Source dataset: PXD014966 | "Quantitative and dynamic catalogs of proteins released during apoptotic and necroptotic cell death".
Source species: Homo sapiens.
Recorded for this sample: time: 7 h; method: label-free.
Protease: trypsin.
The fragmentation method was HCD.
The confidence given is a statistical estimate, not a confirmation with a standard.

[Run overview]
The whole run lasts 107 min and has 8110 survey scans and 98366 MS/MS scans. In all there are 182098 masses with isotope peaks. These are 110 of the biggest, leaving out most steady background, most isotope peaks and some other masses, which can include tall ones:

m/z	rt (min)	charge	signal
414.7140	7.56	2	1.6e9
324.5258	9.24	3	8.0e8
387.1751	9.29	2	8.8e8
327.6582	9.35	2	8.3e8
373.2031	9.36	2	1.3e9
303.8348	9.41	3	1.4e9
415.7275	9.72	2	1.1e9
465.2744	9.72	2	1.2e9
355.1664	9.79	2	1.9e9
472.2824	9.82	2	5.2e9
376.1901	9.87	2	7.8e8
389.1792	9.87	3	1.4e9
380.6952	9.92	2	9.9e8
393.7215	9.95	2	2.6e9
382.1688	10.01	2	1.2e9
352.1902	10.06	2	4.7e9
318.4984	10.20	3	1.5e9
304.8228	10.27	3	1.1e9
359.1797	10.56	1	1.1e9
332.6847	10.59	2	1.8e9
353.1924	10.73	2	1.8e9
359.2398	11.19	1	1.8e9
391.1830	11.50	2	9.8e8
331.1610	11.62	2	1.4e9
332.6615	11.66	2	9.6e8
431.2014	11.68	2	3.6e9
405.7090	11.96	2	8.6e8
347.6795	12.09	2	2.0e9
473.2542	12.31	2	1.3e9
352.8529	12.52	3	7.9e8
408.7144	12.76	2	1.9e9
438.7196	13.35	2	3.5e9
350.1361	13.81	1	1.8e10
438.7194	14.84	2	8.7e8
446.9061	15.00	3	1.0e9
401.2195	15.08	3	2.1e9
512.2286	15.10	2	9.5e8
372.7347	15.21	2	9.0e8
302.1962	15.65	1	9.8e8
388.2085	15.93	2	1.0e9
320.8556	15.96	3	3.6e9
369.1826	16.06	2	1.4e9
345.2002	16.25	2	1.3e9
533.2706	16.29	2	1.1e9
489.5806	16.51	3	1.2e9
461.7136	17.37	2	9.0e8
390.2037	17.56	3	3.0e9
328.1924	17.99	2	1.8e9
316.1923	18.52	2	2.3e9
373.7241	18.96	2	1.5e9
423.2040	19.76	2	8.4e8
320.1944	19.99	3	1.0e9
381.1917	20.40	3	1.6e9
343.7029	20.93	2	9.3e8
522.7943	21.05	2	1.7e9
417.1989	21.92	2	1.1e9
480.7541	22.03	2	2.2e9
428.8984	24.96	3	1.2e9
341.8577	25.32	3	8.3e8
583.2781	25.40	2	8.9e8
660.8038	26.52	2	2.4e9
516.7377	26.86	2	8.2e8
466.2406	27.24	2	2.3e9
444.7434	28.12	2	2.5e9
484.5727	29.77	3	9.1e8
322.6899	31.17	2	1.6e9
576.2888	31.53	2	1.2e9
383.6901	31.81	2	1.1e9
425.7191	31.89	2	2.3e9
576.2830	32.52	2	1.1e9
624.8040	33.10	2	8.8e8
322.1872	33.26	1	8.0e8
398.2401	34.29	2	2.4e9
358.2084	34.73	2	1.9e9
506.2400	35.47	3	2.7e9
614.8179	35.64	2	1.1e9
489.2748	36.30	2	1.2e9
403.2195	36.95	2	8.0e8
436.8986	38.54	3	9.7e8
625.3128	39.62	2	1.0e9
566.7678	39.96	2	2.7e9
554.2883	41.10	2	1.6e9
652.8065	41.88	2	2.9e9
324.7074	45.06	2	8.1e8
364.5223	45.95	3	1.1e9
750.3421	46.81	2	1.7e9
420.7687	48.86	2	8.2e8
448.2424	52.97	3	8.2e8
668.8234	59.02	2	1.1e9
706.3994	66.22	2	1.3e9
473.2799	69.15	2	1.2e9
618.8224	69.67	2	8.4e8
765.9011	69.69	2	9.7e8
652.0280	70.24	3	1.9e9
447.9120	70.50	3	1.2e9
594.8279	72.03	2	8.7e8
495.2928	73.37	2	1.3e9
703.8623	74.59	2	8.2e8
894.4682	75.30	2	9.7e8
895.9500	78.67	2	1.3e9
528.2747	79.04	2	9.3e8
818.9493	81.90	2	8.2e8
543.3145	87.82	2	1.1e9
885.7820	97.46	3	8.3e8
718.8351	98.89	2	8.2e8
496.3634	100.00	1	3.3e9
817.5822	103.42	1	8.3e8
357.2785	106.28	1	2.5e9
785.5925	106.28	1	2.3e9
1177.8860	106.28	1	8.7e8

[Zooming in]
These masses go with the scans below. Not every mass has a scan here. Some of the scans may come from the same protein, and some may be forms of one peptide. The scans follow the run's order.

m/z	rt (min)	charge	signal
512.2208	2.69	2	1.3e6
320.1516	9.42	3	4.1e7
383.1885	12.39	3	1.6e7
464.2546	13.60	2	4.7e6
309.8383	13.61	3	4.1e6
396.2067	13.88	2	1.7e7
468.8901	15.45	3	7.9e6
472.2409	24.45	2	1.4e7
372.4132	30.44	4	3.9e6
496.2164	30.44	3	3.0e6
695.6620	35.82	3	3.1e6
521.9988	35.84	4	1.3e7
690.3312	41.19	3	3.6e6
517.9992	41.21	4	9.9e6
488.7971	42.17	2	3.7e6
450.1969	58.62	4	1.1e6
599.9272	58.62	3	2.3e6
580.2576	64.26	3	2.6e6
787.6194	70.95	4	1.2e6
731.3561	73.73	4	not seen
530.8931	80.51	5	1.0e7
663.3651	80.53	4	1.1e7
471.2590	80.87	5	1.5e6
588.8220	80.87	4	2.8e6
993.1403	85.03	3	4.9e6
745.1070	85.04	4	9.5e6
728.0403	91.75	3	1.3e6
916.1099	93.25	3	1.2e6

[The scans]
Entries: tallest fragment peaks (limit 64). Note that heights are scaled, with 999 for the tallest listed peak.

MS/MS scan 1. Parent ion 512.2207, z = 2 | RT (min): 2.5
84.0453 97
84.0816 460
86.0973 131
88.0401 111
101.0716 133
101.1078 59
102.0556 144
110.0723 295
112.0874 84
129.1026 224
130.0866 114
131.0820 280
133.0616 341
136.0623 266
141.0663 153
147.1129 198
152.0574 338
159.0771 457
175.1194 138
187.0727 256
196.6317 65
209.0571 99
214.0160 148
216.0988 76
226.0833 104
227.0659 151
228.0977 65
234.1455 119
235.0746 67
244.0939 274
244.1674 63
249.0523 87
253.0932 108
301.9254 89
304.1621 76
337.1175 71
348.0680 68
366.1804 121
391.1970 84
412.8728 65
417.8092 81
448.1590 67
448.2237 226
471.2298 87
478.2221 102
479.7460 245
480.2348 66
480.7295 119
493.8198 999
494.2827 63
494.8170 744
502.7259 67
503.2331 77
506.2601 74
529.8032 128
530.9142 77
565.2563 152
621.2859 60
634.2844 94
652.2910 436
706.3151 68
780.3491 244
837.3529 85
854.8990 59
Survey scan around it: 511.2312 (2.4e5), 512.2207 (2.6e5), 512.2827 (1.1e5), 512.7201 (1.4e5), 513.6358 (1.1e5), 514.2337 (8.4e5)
Ranking:
1. DQQSSSSER [99%]
From: Serine/arginine repetitive matrix protein 2 (SRRM2, Q9UQ35)
Annotation: 175.1194 is y1 +R, 304.1621 is y2 +E, 391.1970 is y3 +S, 478.2221 is y4 +S, 565.2563 is y5 +S, 652.2910 is y6 +S, 780.3491 is y7 +Q, 244.0939 is b2 +DQ, 634.2844 is y6-H2O, 226.0833 is b2-H2O, 227.0659 is b2-NH3, 88.0401 is a1, 216.0988 is a2, 84.0453 is E-H2O immonium, 101.0716 is Q immonium, 102.0556 is E immonium, 112.0874 is R-NH3 immonium

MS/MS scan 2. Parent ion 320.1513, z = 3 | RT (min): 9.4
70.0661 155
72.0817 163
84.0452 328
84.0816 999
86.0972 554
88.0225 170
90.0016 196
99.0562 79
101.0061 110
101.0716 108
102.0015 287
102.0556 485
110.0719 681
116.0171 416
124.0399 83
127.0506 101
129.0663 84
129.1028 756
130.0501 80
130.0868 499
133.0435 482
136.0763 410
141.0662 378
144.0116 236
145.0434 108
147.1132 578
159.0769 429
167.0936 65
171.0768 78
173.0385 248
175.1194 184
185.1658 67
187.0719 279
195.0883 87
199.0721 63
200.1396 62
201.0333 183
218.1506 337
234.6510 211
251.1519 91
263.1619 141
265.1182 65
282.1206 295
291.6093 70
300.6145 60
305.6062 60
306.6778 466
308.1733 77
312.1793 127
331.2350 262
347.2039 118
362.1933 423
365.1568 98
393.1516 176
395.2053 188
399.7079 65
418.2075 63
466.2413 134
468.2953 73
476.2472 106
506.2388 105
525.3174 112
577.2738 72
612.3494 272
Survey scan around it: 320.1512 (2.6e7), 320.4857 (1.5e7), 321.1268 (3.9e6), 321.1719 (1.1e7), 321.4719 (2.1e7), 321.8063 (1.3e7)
Ranking:
1. C[Carbamidomethyl]GESGHLAK [99%]
From: CCHC-type zinc finger nucleic acid binding protein (CNBP, P62633)
Annotation: 147.1132 is y1 +K, 218.1506 is y2 +A, 331.2350 is y3 +L, 468.2953 is y4 +H, 234.6510 is y4++, 525.3174 is y5 +G, 263.1619 is y5++, 612.3494 is y6 +S, 306.6778 is y6++, 399.7079 is y8++ +GE, 129.1028 is y1-H2O, 130.0868 is y1-NH3, 200.1396 is y2-H2O, 362.1933 is y7-H2O++, 305.6062 is b6-H2O++, 133.0435 is a1, 282.1206 is SGH internal, 308.1733 is GHL internal, 395.2053 is SGHL internal, 84.0452 is E-H2O immonium, 84.0816 is K-NH3 immonium, 86.0972 is L/I immonium, 102.0556 is E immonium, 110.0719 is H immonium

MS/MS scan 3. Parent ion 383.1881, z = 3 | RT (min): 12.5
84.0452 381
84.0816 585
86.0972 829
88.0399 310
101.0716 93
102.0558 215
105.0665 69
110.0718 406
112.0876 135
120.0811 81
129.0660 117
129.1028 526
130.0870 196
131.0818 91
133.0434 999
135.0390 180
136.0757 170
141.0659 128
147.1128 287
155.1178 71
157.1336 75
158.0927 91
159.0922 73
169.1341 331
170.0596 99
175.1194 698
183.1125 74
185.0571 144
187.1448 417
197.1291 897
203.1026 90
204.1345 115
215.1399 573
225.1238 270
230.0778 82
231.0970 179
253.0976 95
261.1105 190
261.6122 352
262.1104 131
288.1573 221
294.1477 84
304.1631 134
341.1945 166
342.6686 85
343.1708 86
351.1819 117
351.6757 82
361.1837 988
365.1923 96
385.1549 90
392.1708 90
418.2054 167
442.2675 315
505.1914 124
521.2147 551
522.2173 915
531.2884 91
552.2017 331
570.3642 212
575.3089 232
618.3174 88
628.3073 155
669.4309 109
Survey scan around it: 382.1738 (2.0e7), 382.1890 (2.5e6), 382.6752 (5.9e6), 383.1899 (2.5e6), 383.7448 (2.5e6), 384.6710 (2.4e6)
Ranking:
1. DNTELPHHGK [99%]
From: Phosphatidylinositol 3,4,5-trisphosphate 5-phosphatase 1 (INPP5D, Q92835)
Annotation: 147.1128 is y1 +K, 204.1345 is y2 +G, 341.1945 is y3 +H, 575.3089 is y5 +PH, 288.1573 is y5++, 230.0778 is b2 +DN, 129.1028 is y1-H2O, 130.0870 is y1-NH3, 88.0399 is a1, 84.0452 is E-H2O immonium, 84.0816 is K-NH3 immonium, 86.0972 is L/I immonium, 102.0558 is E immonium, 110.0718 is H immonium

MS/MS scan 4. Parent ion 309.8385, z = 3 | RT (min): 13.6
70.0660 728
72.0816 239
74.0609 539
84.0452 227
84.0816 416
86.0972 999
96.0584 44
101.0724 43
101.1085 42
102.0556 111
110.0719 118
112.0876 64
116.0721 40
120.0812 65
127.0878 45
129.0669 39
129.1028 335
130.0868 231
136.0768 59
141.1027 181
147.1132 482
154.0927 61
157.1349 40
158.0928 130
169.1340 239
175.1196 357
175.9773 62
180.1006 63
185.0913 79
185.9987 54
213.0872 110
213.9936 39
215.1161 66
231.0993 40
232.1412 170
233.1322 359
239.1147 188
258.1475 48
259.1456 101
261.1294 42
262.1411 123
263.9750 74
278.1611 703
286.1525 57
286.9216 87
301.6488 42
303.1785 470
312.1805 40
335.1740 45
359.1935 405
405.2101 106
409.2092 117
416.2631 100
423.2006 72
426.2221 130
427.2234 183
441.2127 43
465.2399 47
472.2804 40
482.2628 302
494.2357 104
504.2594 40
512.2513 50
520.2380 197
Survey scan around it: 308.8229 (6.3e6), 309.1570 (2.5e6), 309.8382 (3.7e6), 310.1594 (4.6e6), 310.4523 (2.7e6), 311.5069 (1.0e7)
Ranking:
1. THTTALAGR [99%]
From: Serine/arginine repetitive matrix protein 2 (SRRM2, Q9UQ35)
Annotation: 175.1196 is y1 +R, 232.1412 is y2 +G, 303.1785 is y3 +A, 416.2631 is y4 +L, 239.1147 is b2 +TH, 441.2127 is b4 +TT, 512.2513 is b5 +A, 158.0928 is y1-NH3, 215.1161 is y2-NH3, 286.1525 is y3-NH3, 423.2006 is b4-H2O, 494.2357 is b5-H2O, 74.0609 is a1, 86.0972 is L/I immonium, 110.0719 is H immonium, 112.0876 is R-NH3 immonium

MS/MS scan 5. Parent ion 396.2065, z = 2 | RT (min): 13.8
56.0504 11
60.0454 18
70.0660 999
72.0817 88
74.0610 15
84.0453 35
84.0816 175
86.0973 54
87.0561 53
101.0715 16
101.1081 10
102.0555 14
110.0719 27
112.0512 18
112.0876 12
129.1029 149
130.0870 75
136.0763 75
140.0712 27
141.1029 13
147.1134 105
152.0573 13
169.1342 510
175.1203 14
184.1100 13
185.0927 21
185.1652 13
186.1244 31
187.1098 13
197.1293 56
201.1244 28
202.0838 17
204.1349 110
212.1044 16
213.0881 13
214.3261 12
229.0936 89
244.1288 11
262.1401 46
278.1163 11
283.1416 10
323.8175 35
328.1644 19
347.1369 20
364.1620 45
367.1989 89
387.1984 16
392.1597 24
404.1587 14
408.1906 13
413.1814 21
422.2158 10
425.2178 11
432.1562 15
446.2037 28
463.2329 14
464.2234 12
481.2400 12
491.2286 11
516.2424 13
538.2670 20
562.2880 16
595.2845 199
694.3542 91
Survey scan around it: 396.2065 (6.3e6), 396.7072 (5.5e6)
Ranking:
1. PVGGNYGK [99%]
From: Eukaryotic translation initiation factor 3 subunit C-like protein (EIF3CL, B5ME19) (or a close relative)
Annotation: 147.1134 is y1 +K, 204.1349 is y2 +G, 367.1989 is y3 +Y, 481.2400 is y4 +N, 538.2670 is y5 +G, 595.2845 is y6 +G, 694.3542 is y7 +V, 197.1293 is b2 +PV, 425.2178 is b5 +GGN, 129.1029 is y1-H2O, 130.0870 is y1-NH3, 186.1244 is y2-H2O, 187.1098 is y2-NH3, 463.2329 is y4-H2O, 408.1906 is b5-NH3, 169.1342 is a2, 387.1984 is prec-H2O++, 229.0936 is GGN internal, 278.1163 is NY internal, 328.1644 is VGGN internal, 392.1597 is GGNY internal, 70.0660 is P immonium, 72.0817 is V immonium, 84.0816 is K-NH3 immonium, 87.0561 is N immonium, 101.1081 is K immonium, 136.0763 is Y immonium

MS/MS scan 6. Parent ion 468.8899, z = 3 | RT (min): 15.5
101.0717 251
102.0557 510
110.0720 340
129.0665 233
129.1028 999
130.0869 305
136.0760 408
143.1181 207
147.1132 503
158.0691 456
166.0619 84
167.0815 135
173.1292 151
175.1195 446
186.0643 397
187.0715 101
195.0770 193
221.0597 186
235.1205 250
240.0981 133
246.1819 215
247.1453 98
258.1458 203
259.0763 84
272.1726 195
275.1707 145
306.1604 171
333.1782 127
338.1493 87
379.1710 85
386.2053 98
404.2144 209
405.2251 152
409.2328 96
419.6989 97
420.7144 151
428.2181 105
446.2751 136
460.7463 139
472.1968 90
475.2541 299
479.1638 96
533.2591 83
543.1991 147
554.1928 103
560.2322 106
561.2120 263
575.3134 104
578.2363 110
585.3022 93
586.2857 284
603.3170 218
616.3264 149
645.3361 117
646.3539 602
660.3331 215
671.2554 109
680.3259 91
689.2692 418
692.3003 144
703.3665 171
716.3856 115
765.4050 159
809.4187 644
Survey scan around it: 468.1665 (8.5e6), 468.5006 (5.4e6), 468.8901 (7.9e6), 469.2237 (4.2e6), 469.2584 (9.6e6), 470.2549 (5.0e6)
Ranking:
1. ERC[Carbamidomethyl]DQLQAEQK [99%]
From: Tax1-binding protein 1 (TAX1BP1, Q86VP1)
Annotation: 147.1132 is y1 +K, 275.1707 is y2 +Q, 404.2144 is y3 +E, 475.2541 is y4 +A, 603.3170 is y5 +Q, 716.3856 is y6 +L, 561.2120 is b4, 689.2692 is b5 +Q, 129.1028 is y1-H2O, 130.0869 is y1-NH3, 258.1458 is y2-NH3, 386.2053 is y3-H2O, 585.3022 is y5-H2O, 586.2857 is y5-NH3, 543.1991 is b4-H2O, 671.2554 is b5-H2O, 102.0557 is a1, 101.0717 is Q immonium
Probably co-isolated: KYAEAVTR, charge 2, m/z 469.26; its peaks: 175.1195 is y1, 446.2751 is y4, 575.3134 is y5, 646.3539 is y6, 809.4187 is y7

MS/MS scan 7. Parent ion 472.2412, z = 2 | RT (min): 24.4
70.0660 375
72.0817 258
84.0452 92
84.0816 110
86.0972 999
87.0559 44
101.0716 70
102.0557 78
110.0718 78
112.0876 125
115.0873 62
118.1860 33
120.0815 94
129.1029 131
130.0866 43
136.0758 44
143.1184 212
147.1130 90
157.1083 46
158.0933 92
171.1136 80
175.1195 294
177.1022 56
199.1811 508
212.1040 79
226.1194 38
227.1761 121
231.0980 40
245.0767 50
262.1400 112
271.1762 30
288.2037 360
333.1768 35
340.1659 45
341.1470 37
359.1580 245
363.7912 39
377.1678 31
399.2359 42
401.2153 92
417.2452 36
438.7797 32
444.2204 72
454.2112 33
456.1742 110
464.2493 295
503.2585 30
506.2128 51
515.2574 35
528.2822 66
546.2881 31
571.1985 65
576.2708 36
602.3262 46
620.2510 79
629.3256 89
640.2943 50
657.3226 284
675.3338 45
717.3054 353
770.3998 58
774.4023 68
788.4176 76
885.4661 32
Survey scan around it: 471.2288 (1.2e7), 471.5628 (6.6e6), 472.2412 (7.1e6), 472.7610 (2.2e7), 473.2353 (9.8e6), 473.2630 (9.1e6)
Ranking:
1. ILPNEDDK [99%]
From: Phosphatidylinositol 3,4,5-trisphosphate 5-phosphatase 1 (INPP5D, Q92835)
Annotation: 147.1130 is y1 +K, 262.1400 is y2 +D, 377.1678 is y3 +D, 506.2128 is y4 +E, 620.2510 is y5 +N, 717.3054 is y6 +P, 359.1580 is y6++, 227.1761 is b2 +IL, 129.1029 is y1-H2O, 130.0866 is y1-NH3, 199.1811 is a2, 212.1040 is PN internal, 245.0767 is ED internal, 341.1470 is PNE internal, 456.1742 is PNED internal, 571.1985 is PNEDD internal, 70.0660 is P immonium, 84.0452 is E-H2O immonium, 84.0816 is K-NH3 immonium, 86.0972 is L/I immonium, 87.0559 is N immonium, 102.0557 is E immonium
Probably co-isolated: RLEELER, charge 2, m/z 472.76; its peaks: 175.1195 is y1, 399.2359 is b3, 417.2452 is y3, 528.2822 is b4, 546.2881 is y4, 675.3338 is y5, 788.4176 is y6

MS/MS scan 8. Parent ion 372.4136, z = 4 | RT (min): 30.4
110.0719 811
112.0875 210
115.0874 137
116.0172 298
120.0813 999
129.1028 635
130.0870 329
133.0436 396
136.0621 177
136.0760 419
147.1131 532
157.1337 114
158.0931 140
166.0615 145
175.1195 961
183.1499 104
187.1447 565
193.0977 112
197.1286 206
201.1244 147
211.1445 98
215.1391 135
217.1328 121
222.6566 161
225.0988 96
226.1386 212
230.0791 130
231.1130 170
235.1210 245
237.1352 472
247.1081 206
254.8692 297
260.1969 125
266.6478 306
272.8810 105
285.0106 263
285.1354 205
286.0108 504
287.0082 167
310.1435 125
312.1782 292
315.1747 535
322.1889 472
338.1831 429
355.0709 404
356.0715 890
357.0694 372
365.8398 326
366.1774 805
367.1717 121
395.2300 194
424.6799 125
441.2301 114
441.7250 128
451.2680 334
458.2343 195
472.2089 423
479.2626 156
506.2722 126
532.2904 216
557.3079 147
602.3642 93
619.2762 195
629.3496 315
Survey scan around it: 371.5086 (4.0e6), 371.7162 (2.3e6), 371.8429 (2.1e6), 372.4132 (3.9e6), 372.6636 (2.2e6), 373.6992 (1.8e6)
Ranking:
1. VHELC[Carbamidomethyl]DNFC[Carbamidomethyl]HR [99%]
From: Homeobox protein Meis1 (MEIS1, O00470) (or a close relative)
Annotation: 175.1195 is y1 +R, 312.1782 is y2 +H, 472.2089 is y3 +C[Carbamidomethyl], 619.2762 is y4 +F, 310.1435 is y4++, 424.6799 is y6++ +DN, 237.1352 is b2 +VH, 366.1774 is b3 +E, 479.2626 is b4 +L, 158.0931 is y1-NH3, 338.1831 is a3, 451.2680 is a4, 110.0719 is H immonium, 112.0875 is R-NH3 immonium, 120.0813 is F immonium, 133.0436 is C(cam) immonium

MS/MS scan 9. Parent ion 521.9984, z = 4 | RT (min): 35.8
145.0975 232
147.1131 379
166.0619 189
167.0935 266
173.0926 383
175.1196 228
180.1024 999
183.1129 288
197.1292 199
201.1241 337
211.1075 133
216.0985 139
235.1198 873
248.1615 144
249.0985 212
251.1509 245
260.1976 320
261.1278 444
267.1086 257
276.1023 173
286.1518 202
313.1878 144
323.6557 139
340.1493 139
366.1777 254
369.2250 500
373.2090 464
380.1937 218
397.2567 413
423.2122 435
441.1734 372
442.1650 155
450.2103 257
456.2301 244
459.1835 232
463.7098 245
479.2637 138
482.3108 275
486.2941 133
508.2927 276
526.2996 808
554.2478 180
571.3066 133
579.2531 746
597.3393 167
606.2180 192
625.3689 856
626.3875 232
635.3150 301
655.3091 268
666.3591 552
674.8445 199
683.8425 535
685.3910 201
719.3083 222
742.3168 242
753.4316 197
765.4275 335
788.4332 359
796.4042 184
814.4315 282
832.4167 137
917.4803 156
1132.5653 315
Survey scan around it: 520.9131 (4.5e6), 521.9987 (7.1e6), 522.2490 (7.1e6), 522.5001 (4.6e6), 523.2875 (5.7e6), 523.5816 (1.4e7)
Ranking:
1. IM[Oxidation]QNTDPHSQEYVEHLK [99%]
From: Eukaryotic translation initiation factor 3 subunit C-like protein (EIF3CL, B5ME19) (or a close relative)
Annotation: 147.1131 is y1 +K, 260.1976 is y2 +L, 397.2567 is y3 +H, 526.2996 is y4 +E, 625.3689 is y5 +V, 313.1878 is y5++, 788.4332 is y6 +Y, 917.4803 is y7 +E, 1132.5653 is y9 +SQ, 635.3150 is y10++ +H, 683.8425 is y11++ +P, 456.2301 is y11+++, 261.1278 is b2 +IM[Oxidation], 719.3083 is b6, 508.2927 is y4-H2O, 197.1292 is b2-CH4SO, 655.3091 is b6-CH4SO, 366.1777 is VEH internal, 380.1937 is EHL internal, 450.2103 is PHSQ internal, 459.1835 is QNTD internal, 479.2637 is VEHL internal, 579.2531 is PHSQE internal, 742.3168 is PHSQEY internal

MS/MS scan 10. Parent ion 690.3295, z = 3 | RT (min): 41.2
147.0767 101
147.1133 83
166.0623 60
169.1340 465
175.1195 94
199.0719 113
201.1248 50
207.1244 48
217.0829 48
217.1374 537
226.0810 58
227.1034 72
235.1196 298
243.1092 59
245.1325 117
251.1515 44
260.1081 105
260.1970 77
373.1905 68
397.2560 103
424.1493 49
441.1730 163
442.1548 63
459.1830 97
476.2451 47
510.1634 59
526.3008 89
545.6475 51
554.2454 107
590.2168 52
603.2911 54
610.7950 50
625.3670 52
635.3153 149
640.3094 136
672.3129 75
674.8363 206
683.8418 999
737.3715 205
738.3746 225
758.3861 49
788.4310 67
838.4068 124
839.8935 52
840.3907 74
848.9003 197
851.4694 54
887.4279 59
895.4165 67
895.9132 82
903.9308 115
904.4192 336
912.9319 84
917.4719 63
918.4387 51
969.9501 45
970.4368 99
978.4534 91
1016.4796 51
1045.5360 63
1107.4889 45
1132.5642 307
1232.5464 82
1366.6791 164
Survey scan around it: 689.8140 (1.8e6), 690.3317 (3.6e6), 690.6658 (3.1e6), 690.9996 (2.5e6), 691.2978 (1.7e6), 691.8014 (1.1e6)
Relative to scan 9, this peptide measures about 16.00 Da lighter. The peaks in common include that scan's y3, y4, y5, y6, y7, y9, y10++ and y11++. Moved by the same mass: scan 9's b2 to 245.1325.
Ranking:
1. IMQNTDPHSQEYVEHLK [99%]
From: Eukaryotic translation initiation factor 3 subunit C-like protein (EIF3CL, B5ME19) (or a close relative)
Annotation: 147.1133 is y1 +K, 260.1970 is y2 +L, 397.2560 is y3 +H, 526.3008 is y4 +E, 625.3670 is y5 +V, 788.4310 is y6 +Y, 917.4719 is y7 +E, 1045.5360 is y8 +Q, 1132.5642 is y9 +S, 635.3153 is y10++ +H, 1366.6791 is y11 +P, 683.8418 is y11++, 848.9003 is y14++ +NTD, 912.9319 is y15++ +Q, 978.4534 is y16++ +M, 245.1325 is b2 +IM, 373.1905 is b3 +Q, 674.8363 is y11-H2O++, 839.8935 is y14-H2O++, 840.3907 is y14-NH3++, 903.9308 is y15-H2O++, 904.4192 is y15-NH3++, 217.1374 is a2, 199.0719 is TD-H2O internal, 207.1244 is PH-CO internal, 217.0829 is TD internal, 235.1196 is PH internal, 243.1092 is QN internal, 251.1515 is HL internal, 260.1081 is MQ internal, 459.1830 is QNTD internal

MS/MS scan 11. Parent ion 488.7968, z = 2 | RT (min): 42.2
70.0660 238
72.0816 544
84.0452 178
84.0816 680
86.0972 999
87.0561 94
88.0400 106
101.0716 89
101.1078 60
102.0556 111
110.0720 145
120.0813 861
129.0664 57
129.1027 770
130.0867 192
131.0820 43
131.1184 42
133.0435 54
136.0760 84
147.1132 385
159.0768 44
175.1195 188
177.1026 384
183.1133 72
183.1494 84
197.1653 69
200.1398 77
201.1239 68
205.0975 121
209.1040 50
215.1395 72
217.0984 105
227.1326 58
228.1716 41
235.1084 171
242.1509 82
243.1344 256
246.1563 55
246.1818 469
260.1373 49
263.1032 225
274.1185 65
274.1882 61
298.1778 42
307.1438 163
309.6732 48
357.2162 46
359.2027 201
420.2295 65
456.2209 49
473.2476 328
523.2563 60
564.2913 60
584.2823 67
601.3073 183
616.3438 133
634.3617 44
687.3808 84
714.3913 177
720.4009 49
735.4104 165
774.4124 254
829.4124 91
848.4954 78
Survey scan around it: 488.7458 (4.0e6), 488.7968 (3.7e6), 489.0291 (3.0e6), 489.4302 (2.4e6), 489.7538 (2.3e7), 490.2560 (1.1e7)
Ranking:
1. KLTTLLC[Carbamidomethyl]K [99%]
From: Phosphatidylinositol 3,4,5-trisphosphate 5-phosphatase 1 (INPP5D, Q92835)
Annotation: 147.1132 is y1 +K, 307.1438 is y2 +C[Carbamidomethyl], 420.2295 is y3 +L, 634.3617 is y5 +TL, 735.4104 is y6 +T, 848.4954 is y7 +L, 129.1027 is y1-H2O, 130.0867 is y1-NH3, 359.2027 is y6-H2O++, 101.1078 is a1, 84.0816 is K-NH3 immonium, 86.0972 is L/I immonium, 133.0435 is C(cam) immonium

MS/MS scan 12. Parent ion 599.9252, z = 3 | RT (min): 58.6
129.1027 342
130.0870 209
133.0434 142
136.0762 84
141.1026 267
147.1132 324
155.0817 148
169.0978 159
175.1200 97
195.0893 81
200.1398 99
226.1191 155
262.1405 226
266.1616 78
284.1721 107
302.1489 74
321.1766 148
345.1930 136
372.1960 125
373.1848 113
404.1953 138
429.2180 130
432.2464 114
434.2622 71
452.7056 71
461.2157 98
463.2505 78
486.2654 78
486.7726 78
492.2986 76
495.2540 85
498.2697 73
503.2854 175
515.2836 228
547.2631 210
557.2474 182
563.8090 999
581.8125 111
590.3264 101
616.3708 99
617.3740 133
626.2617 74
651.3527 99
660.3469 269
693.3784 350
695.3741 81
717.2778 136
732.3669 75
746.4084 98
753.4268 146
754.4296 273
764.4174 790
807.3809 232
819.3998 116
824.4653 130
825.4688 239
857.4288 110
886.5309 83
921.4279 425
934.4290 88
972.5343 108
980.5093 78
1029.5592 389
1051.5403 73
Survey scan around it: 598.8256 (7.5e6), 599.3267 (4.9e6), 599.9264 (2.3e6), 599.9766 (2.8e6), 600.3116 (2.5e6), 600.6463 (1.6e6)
Ranking:
1. GHGTGFC[Carbamidomethyl]FDSSFDVHK [90%]
From: Tax1-binding protein 1 (TAX1BP1, Q86VP1)
Annotation: 147.1132 is y1 +K, 284.1721 is y2 +H, 498.2697 is y4 +DV, 732.3669 is y6 +SF, 819.3998 is y7 +S, 934.4290 is y8 +D, 195.0893 is b2 +GH, 557.2474 is b6, 717.2778 is b7 +C[Carbamidomethyl], 129.1027 is y1-H2O, 130.0870 is y1-NH3, 266.1616 is y2-H2O, 133.0434 is C(cam) immonium
Probably co-isolated: APGFAHLAGLDK, charge 2, m/z 598.82; its peaks: 169.0978 is b2, 226.1191 is b3, 262.1405 is y2, 373.1848 is b4, 432.2464 is y4, 503.2854 is y5, 616.3708 is y6, 753.4268 is y7, 824.4653 is y8

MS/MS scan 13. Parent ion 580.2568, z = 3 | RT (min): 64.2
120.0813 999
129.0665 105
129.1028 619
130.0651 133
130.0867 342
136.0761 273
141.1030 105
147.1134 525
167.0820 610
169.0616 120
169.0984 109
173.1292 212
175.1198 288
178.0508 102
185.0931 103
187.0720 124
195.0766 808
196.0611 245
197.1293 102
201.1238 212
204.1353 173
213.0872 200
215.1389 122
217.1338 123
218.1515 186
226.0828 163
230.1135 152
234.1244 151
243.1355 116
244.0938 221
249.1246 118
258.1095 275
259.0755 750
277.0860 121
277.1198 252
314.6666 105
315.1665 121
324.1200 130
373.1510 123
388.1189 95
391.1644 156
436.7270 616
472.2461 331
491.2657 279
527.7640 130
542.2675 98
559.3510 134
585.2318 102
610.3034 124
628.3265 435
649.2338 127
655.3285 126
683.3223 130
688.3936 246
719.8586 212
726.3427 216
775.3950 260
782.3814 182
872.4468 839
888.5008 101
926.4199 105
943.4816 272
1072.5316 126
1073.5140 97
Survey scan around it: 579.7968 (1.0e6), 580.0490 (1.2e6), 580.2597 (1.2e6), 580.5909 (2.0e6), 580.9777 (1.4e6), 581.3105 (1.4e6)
Ranking:
1. EM[Oxidation]ENFEAPFHC[Carbamidomethyl]LAK [99%]
From: Intraflagellar transport protein 27 homolog (IFT27, Q9BW83)
Annotation: 147.1134 is y1 +K, 218.1515 is y2 +A, 491.2657 is y4 +C[Carbamidomethyl]L, 628.3265 is y5 +H, 314.6666 is y5++, 775.3950 is y6 +F, 872.4468 is y7 +P, 436.7270 is y7++, 943.4816 is y8 +A, 472.2461 is y8++, 1072.5316 is y9 +E, 610.3034 is y10++ +F, 277.0860 is b2 +EM[Oxidation], 129.1028 is y1-H2O, 130.0867 is y1-NH3, 201.1238 is y2-NH3, 527.7640 is y9-H2O++, 213.0872 is b2-CH4SO, 259.0755 is b2-H2O, 388.1189 is b3-H2O, 649.2338 is b5-H2O, 141.1030 is AP-CO internal, 169.0984 is AP internal, 226.0828 is EN-H2O internal, 244.0938 is EN internal, 249.1246 is FE-CO internal, 277.1198 is FE internal, 373.1510 is ENF-H2O internal, 391.1644 is ENF internal, 726.3427 is PFHC[Carbamidomethyl]LA internal, 120.0813 is F immonium

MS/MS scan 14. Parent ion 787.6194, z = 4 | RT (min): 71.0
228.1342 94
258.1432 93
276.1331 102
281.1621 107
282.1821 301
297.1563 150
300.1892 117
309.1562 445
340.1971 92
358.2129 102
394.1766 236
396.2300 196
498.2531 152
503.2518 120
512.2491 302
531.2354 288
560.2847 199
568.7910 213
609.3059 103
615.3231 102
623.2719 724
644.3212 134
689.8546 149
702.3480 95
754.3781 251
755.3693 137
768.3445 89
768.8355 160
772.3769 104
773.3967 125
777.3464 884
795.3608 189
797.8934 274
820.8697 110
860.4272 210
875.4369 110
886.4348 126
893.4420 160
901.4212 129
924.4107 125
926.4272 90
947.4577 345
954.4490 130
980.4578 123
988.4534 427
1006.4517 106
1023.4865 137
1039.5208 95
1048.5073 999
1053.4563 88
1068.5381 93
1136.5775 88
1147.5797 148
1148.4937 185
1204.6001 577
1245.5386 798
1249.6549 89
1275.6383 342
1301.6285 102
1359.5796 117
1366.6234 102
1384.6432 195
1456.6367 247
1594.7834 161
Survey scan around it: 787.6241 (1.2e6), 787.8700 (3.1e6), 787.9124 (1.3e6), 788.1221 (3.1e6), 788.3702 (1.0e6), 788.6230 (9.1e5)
Ranking:
1. PIFQESPSHLLEESPPNPC[Carbamidomethyl]SEQLHC[Carbamidomethyl]SK [99%]
From: Sperm-associated antigen 5 (SPAG5, Q96R06)
Annotation: 394.1766 is y3 +C[Carbamidomethyl]SK, 531.2354 is y4 +H, 644.3212 is y5 +L, 772.3769 is y6 +Q, 901.4212 is y7 +E, 988.4534 is y8 +S, 1148.4937 is y9 +C[Carbamidomethyl], 1245.5386 is y10 +P, 623.2719 is y10++, 1359.5796 is y11 +N, 1456.6367 is y12 +P, 777.3464 is y13++ +P, 820.8697 is y14++ +S, 1006.4517 is y17++ +LEE, 358.2129 is b3 +PIF, 702.3480 is b6 +QES, 886.4348 is b8 +PS, 1023.4865 is b9 +H, 512.2491 is b9++, 1136.5775 is b10 +L, 568.7910 is b10++, 1249.6549 is b11 +L, 689.8546 is b12++ +E, 754.3781 is b13++ +E, 1594.7834 is b14 +S, 797.8934 is b14++, 768.3445 is y13-H2O++, 768.8355 is y13-NH3++, 560.2847 is b10-NH3++, 276.1331 is FQ internal, 309.1562 is PPN internal

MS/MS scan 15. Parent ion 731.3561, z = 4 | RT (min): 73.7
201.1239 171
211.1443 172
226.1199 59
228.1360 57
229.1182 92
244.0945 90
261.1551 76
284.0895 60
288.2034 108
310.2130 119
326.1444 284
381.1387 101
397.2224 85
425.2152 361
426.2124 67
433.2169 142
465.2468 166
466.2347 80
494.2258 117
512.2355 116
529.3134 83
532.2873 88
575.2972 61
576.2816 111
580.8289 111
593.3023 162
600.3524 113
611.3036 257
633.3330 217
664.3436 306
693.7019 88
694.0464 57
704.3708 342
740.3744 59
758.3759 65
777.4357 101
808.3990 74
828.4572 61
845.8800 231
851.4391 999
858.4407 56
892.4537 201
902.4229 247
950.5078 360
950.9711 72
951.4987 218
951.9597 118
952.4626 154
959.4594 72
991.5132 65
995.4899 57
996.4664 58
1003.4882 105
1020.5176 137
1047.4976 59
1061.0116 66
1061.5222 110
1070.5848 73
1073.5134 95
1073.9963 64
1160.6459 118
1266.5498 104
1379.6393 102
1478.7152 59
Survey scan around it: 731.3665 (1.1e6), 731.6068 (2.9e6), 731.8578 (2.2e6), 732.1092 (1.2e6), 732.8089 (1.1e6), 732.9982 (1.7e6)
Ranking:
1. STHVPVGEDQVQHM[Oxidation]ELVQDLAQGFNK [90%]
From: Tryptophan--tRNA ligase, mitochondrial (WARS2, Q9UGM6)
Annotation: 261.1551 is y2 +NK, 465.2468 is y4 +GF, 593.3023 is y5 +Q, 664.3436 is y6 +A, 777.4357 is y7 +L, 892.4537 is y8 +D, 1020.5176 is y9 +Q, 326.1444 is b3 +STH, 425.2152 is b4 +V, 845.8800 is b15++, 902.4229 is b16++ +L, 951.9597 is b17++ +V, 1073.5134 is b19++ +QD, 576.2816 is y5-NH3, 1003.4882 is y9-NH3, 1379.6393 is b25-H2O++, 397.2224 is a4, 952.4626 is b17++ isotope

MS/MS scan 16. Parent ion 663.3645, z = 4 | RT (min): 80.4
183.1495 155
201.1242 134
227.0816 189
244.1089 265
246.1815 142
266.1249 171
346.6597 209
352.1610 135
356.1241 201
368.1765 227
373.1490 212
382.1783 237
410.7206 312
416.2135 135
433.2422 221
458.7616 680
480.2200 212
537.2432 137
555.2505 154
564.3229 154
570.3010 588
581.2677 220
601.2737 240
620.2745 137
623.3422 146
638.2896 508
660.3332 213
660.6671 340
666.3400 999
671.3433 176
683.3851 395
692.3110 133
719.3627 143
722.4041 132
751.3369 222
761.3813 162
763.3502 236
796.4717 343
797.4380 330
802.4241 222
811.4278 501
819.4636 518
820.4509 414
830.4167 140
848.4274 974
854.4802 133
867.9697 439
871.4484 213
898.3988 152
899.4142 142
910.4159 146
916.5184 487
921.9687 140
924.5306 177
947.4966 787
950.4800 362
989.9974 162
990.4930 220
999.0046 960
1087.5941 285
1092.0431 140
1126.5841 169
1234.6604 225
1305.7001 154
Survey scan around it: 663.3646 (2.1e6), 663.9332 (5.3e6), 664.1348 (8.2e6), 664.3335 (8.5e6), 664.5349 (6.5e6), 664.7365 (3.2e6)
Ranking:
1. ALLHEGPESPHRPSLIPPVTFEVK [90%]
From: Phosphatidylinositol 3,4,5-trisphosphate 5-phosphatase 1 (INPP5D, Q92835)
Annotation: 246.1815 is y2 +VK, 623.3422 is y5 +TFE, 722.4041 is y6 +V, 819.4636 is y7 +P, 916.5184 is y8 +P, 458.7616 is y8++, 811.4278 is b15++, 867.9697 is b16++ +I, 802.4241 is b22+++
Probably co-isolated: VDHQTGPIVWGEPGTNGQHAFYQLIHQGTK, charge 5, m/z 663.93; its peaks: 352.1610 is b3, 433.2422 is y4, 480.2200 is b4, 570.3010 is y5, 581.2677 is b5, 638.2896 is b6, 683.3851 is y6, 796.4717 is y7, 848.4274 is b8, 924.5306 is y8, 947.4966 is b9, 1087.5941 is y9, 1234.6604 is y10, 1305.7001 is y11

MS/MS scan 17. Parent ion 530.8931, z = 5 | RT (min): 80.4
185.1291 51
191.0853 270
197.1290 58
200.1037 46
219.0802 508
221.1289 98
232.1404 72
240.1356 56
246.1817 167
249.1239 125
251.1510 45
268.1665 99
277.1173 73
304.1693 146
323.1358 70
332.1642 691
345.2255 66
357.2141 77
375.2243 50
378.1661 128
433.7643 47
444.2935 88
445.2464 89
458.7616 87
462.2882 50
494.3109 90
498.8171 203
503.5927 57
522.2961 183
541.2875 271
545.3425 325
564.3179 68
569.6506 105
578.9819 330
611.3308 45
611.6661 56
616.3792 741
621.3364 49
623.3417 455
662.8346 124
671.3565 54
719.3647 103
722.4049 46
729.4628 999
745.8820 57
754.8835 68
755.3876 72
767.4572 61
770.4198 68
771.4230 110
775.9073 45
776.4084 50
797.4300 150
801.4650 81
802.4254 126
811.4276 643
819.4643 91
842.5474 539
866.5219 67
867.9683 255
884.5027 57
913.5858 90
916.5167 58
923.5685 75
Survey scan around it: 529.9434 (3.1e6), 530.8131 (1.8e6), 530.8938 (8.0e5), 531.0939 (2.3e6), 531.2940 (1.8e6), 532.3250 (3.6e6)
Same neutral mass as scan 16, at another charge and at about the same time. Shared peaks include that scan's b16++, b22+++, y2, y5, y6, y7, y8 and y8++.
Ranking:
1. ALLHEGPESPHRPSLIPPVTFEVK [99%]
From: Phosphatidylinositol 3,4,5-trisphosphate 5-phosphatase 1 (INPP5D, Q92835)
Annotation: 246.1817 is y2 +VK, 375.2243 is y3 +E, 522.2961 is y4 +F, 623.3417 is y5 +T, 722.4049 is y6 +V, 819.4643 is y7 +P, 916.5167 is y8 +P, 458.7616 is y8++, 185.1291 is b2 +AL, 564.3179 is b5 +LHE, 621.3364 is b6 +G, 754.8835 is b14++, 503.5927 is b14+++, 811.4276 is b15++ +L, 541.2875 is b15+++, 867.9683 is b16++ +I, 578.9819 is b16+++, 611.3308 is b17+++ +P, 802.4254 is b22+++, 357.2141 is y3-H2O, 745.8820 is b14-H2O++, 378.1661 is TFE internal, 611.6661 is b17+++ isotope, 755.3876 is b14++ isotope
Probably co-isolated: M[Oxidation]ALLATVLGR, charge 2, m/z 530.81; its peaks: 219.0802 is b2, 232.1404 is y2, 332.1642 is b3, 345.2255 is y3, 444.2935 is y4, 445.2464 is b4, 545.3425 is y5, 616.3792 is y6, 729.4628 is y7, 842.5474 is y8, 913.5858 is y9

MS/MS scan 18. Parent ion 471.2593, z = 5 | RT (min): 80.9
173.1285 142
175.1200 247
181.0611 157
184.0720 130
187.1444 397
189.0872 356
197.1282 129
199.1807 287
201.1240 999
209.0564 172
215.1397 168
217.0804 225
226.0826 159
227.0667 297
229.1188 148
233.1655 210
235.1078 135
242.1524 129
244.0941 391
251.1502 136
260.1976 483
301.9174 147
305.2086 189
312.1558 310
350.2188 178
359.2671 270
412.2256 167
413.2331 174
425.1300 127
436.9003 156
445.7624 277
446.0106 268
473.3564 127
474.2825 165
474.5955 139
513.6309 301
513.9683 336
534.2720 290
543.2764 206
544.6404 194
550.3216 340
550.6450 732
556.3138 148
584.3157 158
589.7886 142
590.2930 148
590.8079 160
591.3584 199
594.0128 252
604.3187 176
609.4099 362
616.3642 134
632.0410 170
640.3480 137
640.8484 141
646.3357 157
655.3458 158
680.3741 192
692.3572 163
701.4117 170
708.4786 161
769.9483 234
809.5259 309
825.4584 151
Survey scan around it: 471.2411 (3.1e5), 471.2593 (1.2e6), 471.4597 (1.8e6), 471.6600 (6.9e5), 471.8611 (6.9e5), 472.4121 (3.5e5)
Ranking:
1. DQDTLIQHGIHDGLTVHLVIK [99%]
From: Ubiquilin-2 (UBQLN2, Q9UHD9)
Annotation: 260.1976 is y2 +IK, 359.2671 is y3 +V, 609.4099 is y5 +HL, 305.2086 is y5++, 708.4786 is y6 +V, 809.5259 is y7 +T, 616.3642 is y11++, 701.4117 is y13++ +GI, 769.9483 is y14++ +H, 513.6309 is y14+++, 556.3138 is y15+++ +Q, 594.0128 is y16+++ +I, 244.0941 is b2 +DQ, 825.4584 is y15-NH3++, 226.0826 is b2-H2O, 227.0667 is b2-NH3, 350.2188 is VHL internal, 513.9683 is y14+++ isotope

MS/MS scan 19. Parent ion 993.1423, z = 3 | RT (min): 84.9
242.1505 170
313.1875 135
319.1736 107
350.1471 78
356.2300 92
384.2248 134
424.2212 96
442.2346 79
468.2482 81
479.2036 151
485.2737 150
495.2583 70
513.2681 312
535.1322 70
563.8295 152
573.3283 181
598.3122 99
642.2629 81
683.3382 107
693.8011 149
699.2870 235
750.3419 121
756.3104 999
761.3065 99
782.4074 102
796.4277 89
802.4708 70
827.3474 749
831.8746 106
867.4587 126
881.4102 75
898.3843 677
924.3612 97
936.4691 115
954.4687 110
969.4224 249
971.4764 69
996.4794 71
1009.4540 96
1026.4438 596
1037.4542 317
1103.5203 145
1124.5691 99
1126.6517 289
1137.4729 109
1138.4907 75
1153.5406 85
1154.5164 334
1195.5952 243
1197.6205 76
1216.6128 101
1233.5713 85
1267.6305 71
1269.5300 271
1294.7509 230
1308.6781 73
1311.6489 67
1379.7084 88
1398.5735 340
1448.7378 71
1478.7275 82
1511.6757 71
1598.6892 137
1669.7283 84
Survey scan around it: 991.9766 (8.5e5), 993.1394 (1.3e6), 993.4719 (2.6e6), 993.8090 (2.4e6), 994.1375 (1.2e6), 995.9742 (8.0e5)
Ranking:
1. TRDDSADYIPHDIYVIGTQEDPLSEK [90%]
From: Phosphatidylinositol 3,4,5-trisphosphate 5-phosphatase 1 (INPP5D, Q92835)
Annotation: 573.3283 is y5, 1103.5203 is y10, 1216.6128 is y11 +I, 1478.7275 is y13 +YV, 761.3065 is b7, 924.3612 is b8 +Y, 1037.4542 is b9 +I, 693.8011 is b12++ +PHD, 750.3419 is b13++ +I, 831.8746 is b14++ +Y, 881.4102 is b15++ +V, 1009.4540 is a9
Probably co-isolated: GLAAAEPTANGGLALASIEDQGAAAGGYC[Carbamidomethyl]GSR, charge 3, m/z 992.81; its peaks: 242.1505 is b3, 313.1875 is b4, 319.1736 is y3, 384.2248 is b5, 479.2036 is y4, 513.2681 is b6, 642.2629 is y5, 699.2870 is y6, 756.3104 is y7, 782.4074 is b9, 827.3474 is y8, 898.3843 is y9, 969.4224 is y10, 1026.4438 is y11, 1269.5300 is y13, 1398.5735 is y14, 1598.6892 is y16, 1669.7283 is y17

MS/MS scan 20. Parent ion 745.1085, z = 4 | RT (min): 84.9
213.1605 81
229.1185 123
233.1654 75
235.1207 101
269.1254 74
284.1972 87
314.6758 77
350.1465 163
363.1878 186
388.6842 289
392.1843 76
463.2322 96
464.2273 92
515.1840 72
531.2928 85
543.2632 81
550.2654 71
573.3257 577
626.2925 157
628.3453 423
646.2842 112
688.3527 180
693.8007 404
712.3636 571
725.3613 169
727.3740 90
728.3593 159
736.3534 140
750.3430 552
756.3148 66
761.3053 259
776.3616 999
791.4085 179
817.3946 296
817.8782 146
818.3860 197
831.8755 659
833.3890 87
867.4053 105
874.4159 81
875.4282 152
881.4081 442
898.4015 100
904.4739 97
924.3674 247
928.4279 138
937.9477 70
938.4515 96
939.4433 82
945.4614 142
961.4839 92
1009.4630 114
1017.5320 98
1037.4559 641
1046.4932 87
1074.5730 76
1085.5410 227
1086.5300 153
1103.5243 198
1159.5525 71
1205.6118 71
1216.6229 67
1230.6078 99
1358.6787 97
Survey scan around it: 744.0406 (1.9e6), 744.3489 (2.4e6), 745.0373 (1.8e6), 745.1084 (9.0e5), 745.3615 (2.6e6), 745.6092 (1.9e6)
Same neutral mass as scan 19, at another charge and at about the same time. Recurring here: scan 19's b8, b9, b12++, b13++, b14++, b15++, y5 and y10.
Ranking:
1. TRDDSADYIPHDIYVIGTQEDPLSEK [99%]
From: Phosphatidylinositol 3,4,5-trisphosphate 5-phosphatase 1 (INPP5D, Q92835)
Annotation: 363.1878 is y3 +SEK, 573.3257 is y5 +PL, 688.3527 is y6 +D, 817.3946 is y7 +E, 945.4614 is y8 +Q, 1046.4932 is y9 +T, 1103.5243 is y10 +G, 646.2842 is b6, 761.3053 is b7 +D, 924.3674 is b8 +Y, 1037.4559 is b9 +I, 693.8007 is b12++ +PHD, 750.3430 is b13++ +I, 831.8755 is b14++ +Y, 881.4081 is b15++ +V, 937.9477 is b16++ +I, 928.4279 is y8-NH3, 464.2273 is y8-H2O++, 543.2632 is y10-H2O++, 1009.4630 is a9, 213.1605 is VI internal, 229.1185 is DI internal, 235.1207 is PH internal, 350.1465 is PHD internal, 392.1843 is DYI internal, 463.2322 is IPHD internal, 626.2925 is PHDIY internal, 725.3613 is PHDIYV internal, 938.4515 is b16++ isotope

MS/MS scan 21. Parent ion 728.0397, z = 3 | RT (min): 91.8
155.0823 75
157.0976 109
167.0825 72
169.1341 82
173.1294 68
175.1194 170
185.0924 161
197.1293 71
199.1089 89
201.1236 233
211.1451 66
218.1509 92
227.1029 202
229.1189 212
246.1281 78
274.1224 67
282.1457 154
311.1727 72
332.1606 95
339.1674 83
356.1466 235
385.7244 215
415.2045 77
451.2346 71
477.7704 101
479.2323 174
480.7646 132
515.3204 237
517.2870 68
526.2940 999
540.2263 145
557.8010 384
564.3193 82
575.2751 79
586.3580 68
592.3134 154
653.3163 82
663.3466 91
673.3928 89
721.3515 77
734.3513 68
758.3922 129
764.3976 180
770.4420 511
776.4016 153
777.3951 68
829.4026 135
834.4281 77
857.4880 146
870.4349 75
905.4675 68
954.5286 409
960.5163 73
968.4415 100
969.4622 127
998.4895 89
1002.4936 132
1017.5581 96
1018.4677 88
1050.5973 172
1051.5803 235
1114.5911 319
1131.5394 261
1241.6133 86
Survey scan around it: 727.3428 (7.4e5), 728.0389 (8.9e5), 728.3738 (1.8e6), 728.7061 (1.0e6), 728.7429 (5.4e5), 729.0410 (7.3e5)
Ranking:
1. IPSFFPSPEEPPSPSAPSIAK [99%]
From: A-kinase anchor protein 13 (AKAP13, Q12802)
Annotation: 218.1509 is y2 +AK, 515.3204 is y5 +PSI, 586.3580 is y6 +A, 673.3928 is y7 +S, 770.4420 is y8 +P, 385.7244 is y8++, 954.5286 is y10 +PS, 477.7704 is y10++, 1051.5803 is y11 +P, 526.2940 is y11++, 211.1451 is b2 +IP, 592.3134 is b5 +SFF, 776.4016 is b7 +PS, 1002.4936 is b9 +PE, 1131.5394 is b10 +E, 201.1236 is y2-NH3, 517.2870 is y11-H2O++, 758.3922 is b7-H2O, 564.3193 is a5, 157.0976 is PS-CO internal, 167.0825 is PS-H2O internal, 185.0924 is PS internal, 199.1089 is PE-CO internal, 227.1029 is PE internal, 282.1457 is PSP internal, 332.1606 is PSF internal, 356.1466 is PEE internal, 479.2323 is PSFF internal

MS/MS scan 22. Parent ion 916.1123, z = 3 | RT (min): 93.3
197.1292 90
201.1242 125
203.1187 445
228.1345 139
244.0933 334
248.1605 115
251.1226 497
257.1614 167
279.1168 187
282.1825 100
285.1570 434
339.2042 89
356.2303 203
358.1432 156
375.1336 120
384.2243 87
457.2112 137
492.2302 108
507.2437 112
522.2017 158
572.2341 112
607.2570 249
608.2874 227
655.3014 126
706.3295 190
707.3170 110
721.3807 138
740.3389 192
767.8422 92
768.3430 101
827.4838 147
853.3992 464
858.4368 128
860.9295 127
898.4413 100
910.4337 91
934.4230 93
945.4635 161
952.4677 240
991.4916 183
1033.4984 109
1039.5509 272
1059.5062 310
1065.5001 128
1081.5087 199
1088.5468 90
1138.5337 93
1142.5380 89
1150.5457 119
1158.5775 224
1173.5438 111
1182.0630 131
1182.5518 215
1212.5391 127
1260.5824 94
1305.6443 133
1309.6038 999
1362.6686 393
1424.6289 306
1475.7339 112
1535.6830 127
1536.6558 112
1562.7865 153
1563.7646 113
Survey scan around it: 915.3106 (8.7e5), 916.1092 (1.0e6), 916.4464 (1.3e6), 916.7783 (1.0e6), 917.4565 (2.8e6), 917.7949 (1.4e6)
Ranking:
1. GAVGVSFM[Oxidation]FNGTSLGFVNSHLTSGSEK [99%]
From: Phosphatidylinositol 3,4,5-trisphosphate 5-phosphatase 1 (INPP5D, Q92835)
Annotation: 507.2437 is y5, 608.2874 is y6 +T, 721.3807 is y7 +L, 858.4368 is y8 +H, 945.4635 is y9 +S, 1059.5062 is y10 +N, 1158.5775 is y11 +V, 1305.6443 is y12 +F, 1362.6686 is y13 +G, 1475.7339 is y14 +L, 1562.7865 is y15 +S, 860.9295 is y17++ +GT, 991.4916 is y19++ +FN, 1138.5337 is y21++ +FM[Oxidation], 1182.0630 is y22++ +S, 228.1345 is b3 +GAV, 285.1570 is b4 +G, 384.2243 is b5 +V, 1173.5438 is y22-NH3++, 1065.5001 is b11-H2O, 257.1614 is a4, 356.2303 is a5, 910.4337 is prec-NH3+++
Probably co-isolated: FMQDPMEVFVDDETK, charge 2, m/z 915.90; its peaks: 248.1605 is y2, 279.1168 is b2, 492.2302 is y4, 522.2017 is b4, 607.2570 is y5, 706.3295 is y6, 853.3992 is y7, 952.4677 is y8, 1081.5087 is y9, 1212.5391 is y10, 1309.6038 is y11, 1424.6289 is y12

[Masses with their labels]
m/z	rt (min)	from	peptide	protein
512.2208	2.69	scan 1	DQQSSSSER	SRRM2
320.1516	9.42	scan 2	C[Carbamidomethyl]GESGHLAK	CNBP
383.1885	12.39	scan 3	DNTELPHHGK	INPP5D
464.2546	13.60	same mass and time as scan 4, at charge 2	THTTALAGR	SRRM2
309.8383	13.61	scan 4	THTTALAGR	SRRM2
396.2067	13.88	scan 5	PVGGNYGK	EIF3CL (or a close relative)
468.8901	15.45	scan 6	ERC[Carbamidomethyl]DQLQAEQK	TAX1BP1
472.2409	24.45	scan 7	ILPNEDDK	INPP5D
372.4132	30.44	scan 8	VHELC[Carbamidomethyl]DNFC[Carbamidomethyl]HR	MEIS1 (or a close relative)
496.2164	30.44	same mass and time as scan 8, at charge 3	VHELC[Carbamidomethyl]DNFC[Carbamidomethyl]HR	MEIS1 (or a close relative)
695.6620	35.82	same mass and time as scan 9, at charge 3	IM[Oxidation]QNTDPHSQEYVEHLK	EIF3CL (or a close relative)
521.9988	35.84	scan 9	IM[Oxidation]QNTDPHSQEYVEHLK	EIF3CL (or a close relative)
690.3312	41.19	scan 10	IMQNTDPHSQEYVEHLK	EIF3CL (or a close relative)
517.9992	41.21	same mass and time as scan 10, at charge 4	IMQNTDPHSQEYVEHLK	EIF3CL (or a close relative)
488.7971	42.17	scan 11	KLTTLLC[Carbamidomethyl]K	INPP5D
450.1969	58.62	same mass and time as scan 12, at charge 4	GHGTGFC[Carbamidomethyl]FDSSFDVHK	TAX1BP1
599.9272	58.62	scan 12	GHGTGFC[Carbamidomethyl]FDSSFDVHK	TAX1BP1
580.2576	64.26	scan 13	EM[Oxidation]ENFEAPFHC[Carbamidomethyl]LAK	IFT27
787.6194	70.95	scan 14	PIFQESPSHLLEESPPNPC[Carbamidomethyl]SEQLHC[Carbamidomethyl]SK	SPAG5
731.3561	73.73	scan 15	STHVPVGEDQVQHM[Oxidation]ELVQDLAQGFNK	WARS2
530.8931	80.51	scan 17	ALLHEGPESPHRPSLIPPVTFEVK	INPP5D
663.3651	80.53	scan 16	ALLHEGPESPHRPSLIPPVTFEVK	INPP5D
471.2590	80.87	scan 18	DQDTLIQHGIHDGLTVHLVIK	UBQLN2
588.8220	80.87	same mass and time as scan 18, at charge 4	DQDTLIQHGIHDGLTVHLVIK	UBQLN2
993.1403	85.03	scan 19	TRDDSADYIPHDIYVIGTQEDPLSEK	INPP5D
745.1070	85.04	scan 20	TRDDSADYIPHDIYVIGTQEDPLSEK	INPP5D
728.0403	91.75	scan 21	IPSFFPSPEEPPSPSAPSIAK	AKAP13
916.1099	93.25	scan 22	GAVGVSFM[Oxidation]FNGTSLGFVNSHLTSGSEK	INPP5D

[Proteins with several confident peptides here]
- Scans 1 and 4: 2 peptides of Serine/arginine repetitive matrix protein 2 (SRRM2, Q9UQ35). These scans cover residues 286-294 and 2709-2717 of its 2752 residues.
- Scans 3, 7, 11, 16, 17, 19, 20 and 22: 6 peptides of Phosphatidylinositol 3,4,5-trisphosphate 5-phosphatase 1 (INPP5D, Q92835). These scans cover residues 55-62, 211-218, 281-304, 434-459, 522-548 and 1163-1172 of its 1189 residues.
- Scans 5, 9 and 10: 2 peptides of Eukaryotic translation initiation factor 3 subunit C-like protein (EIF3CL, B5ME19). These scans cover residues 26-33 and 459-475 of its 914 residues. Each could also come from a close relative.
- Scans 6 and 12: 2 peptides of Tax1-binding protein 1 (TAX1BP1, Q86VP1). These scans cover residues 194-204 and 713-728 of its 789 residues.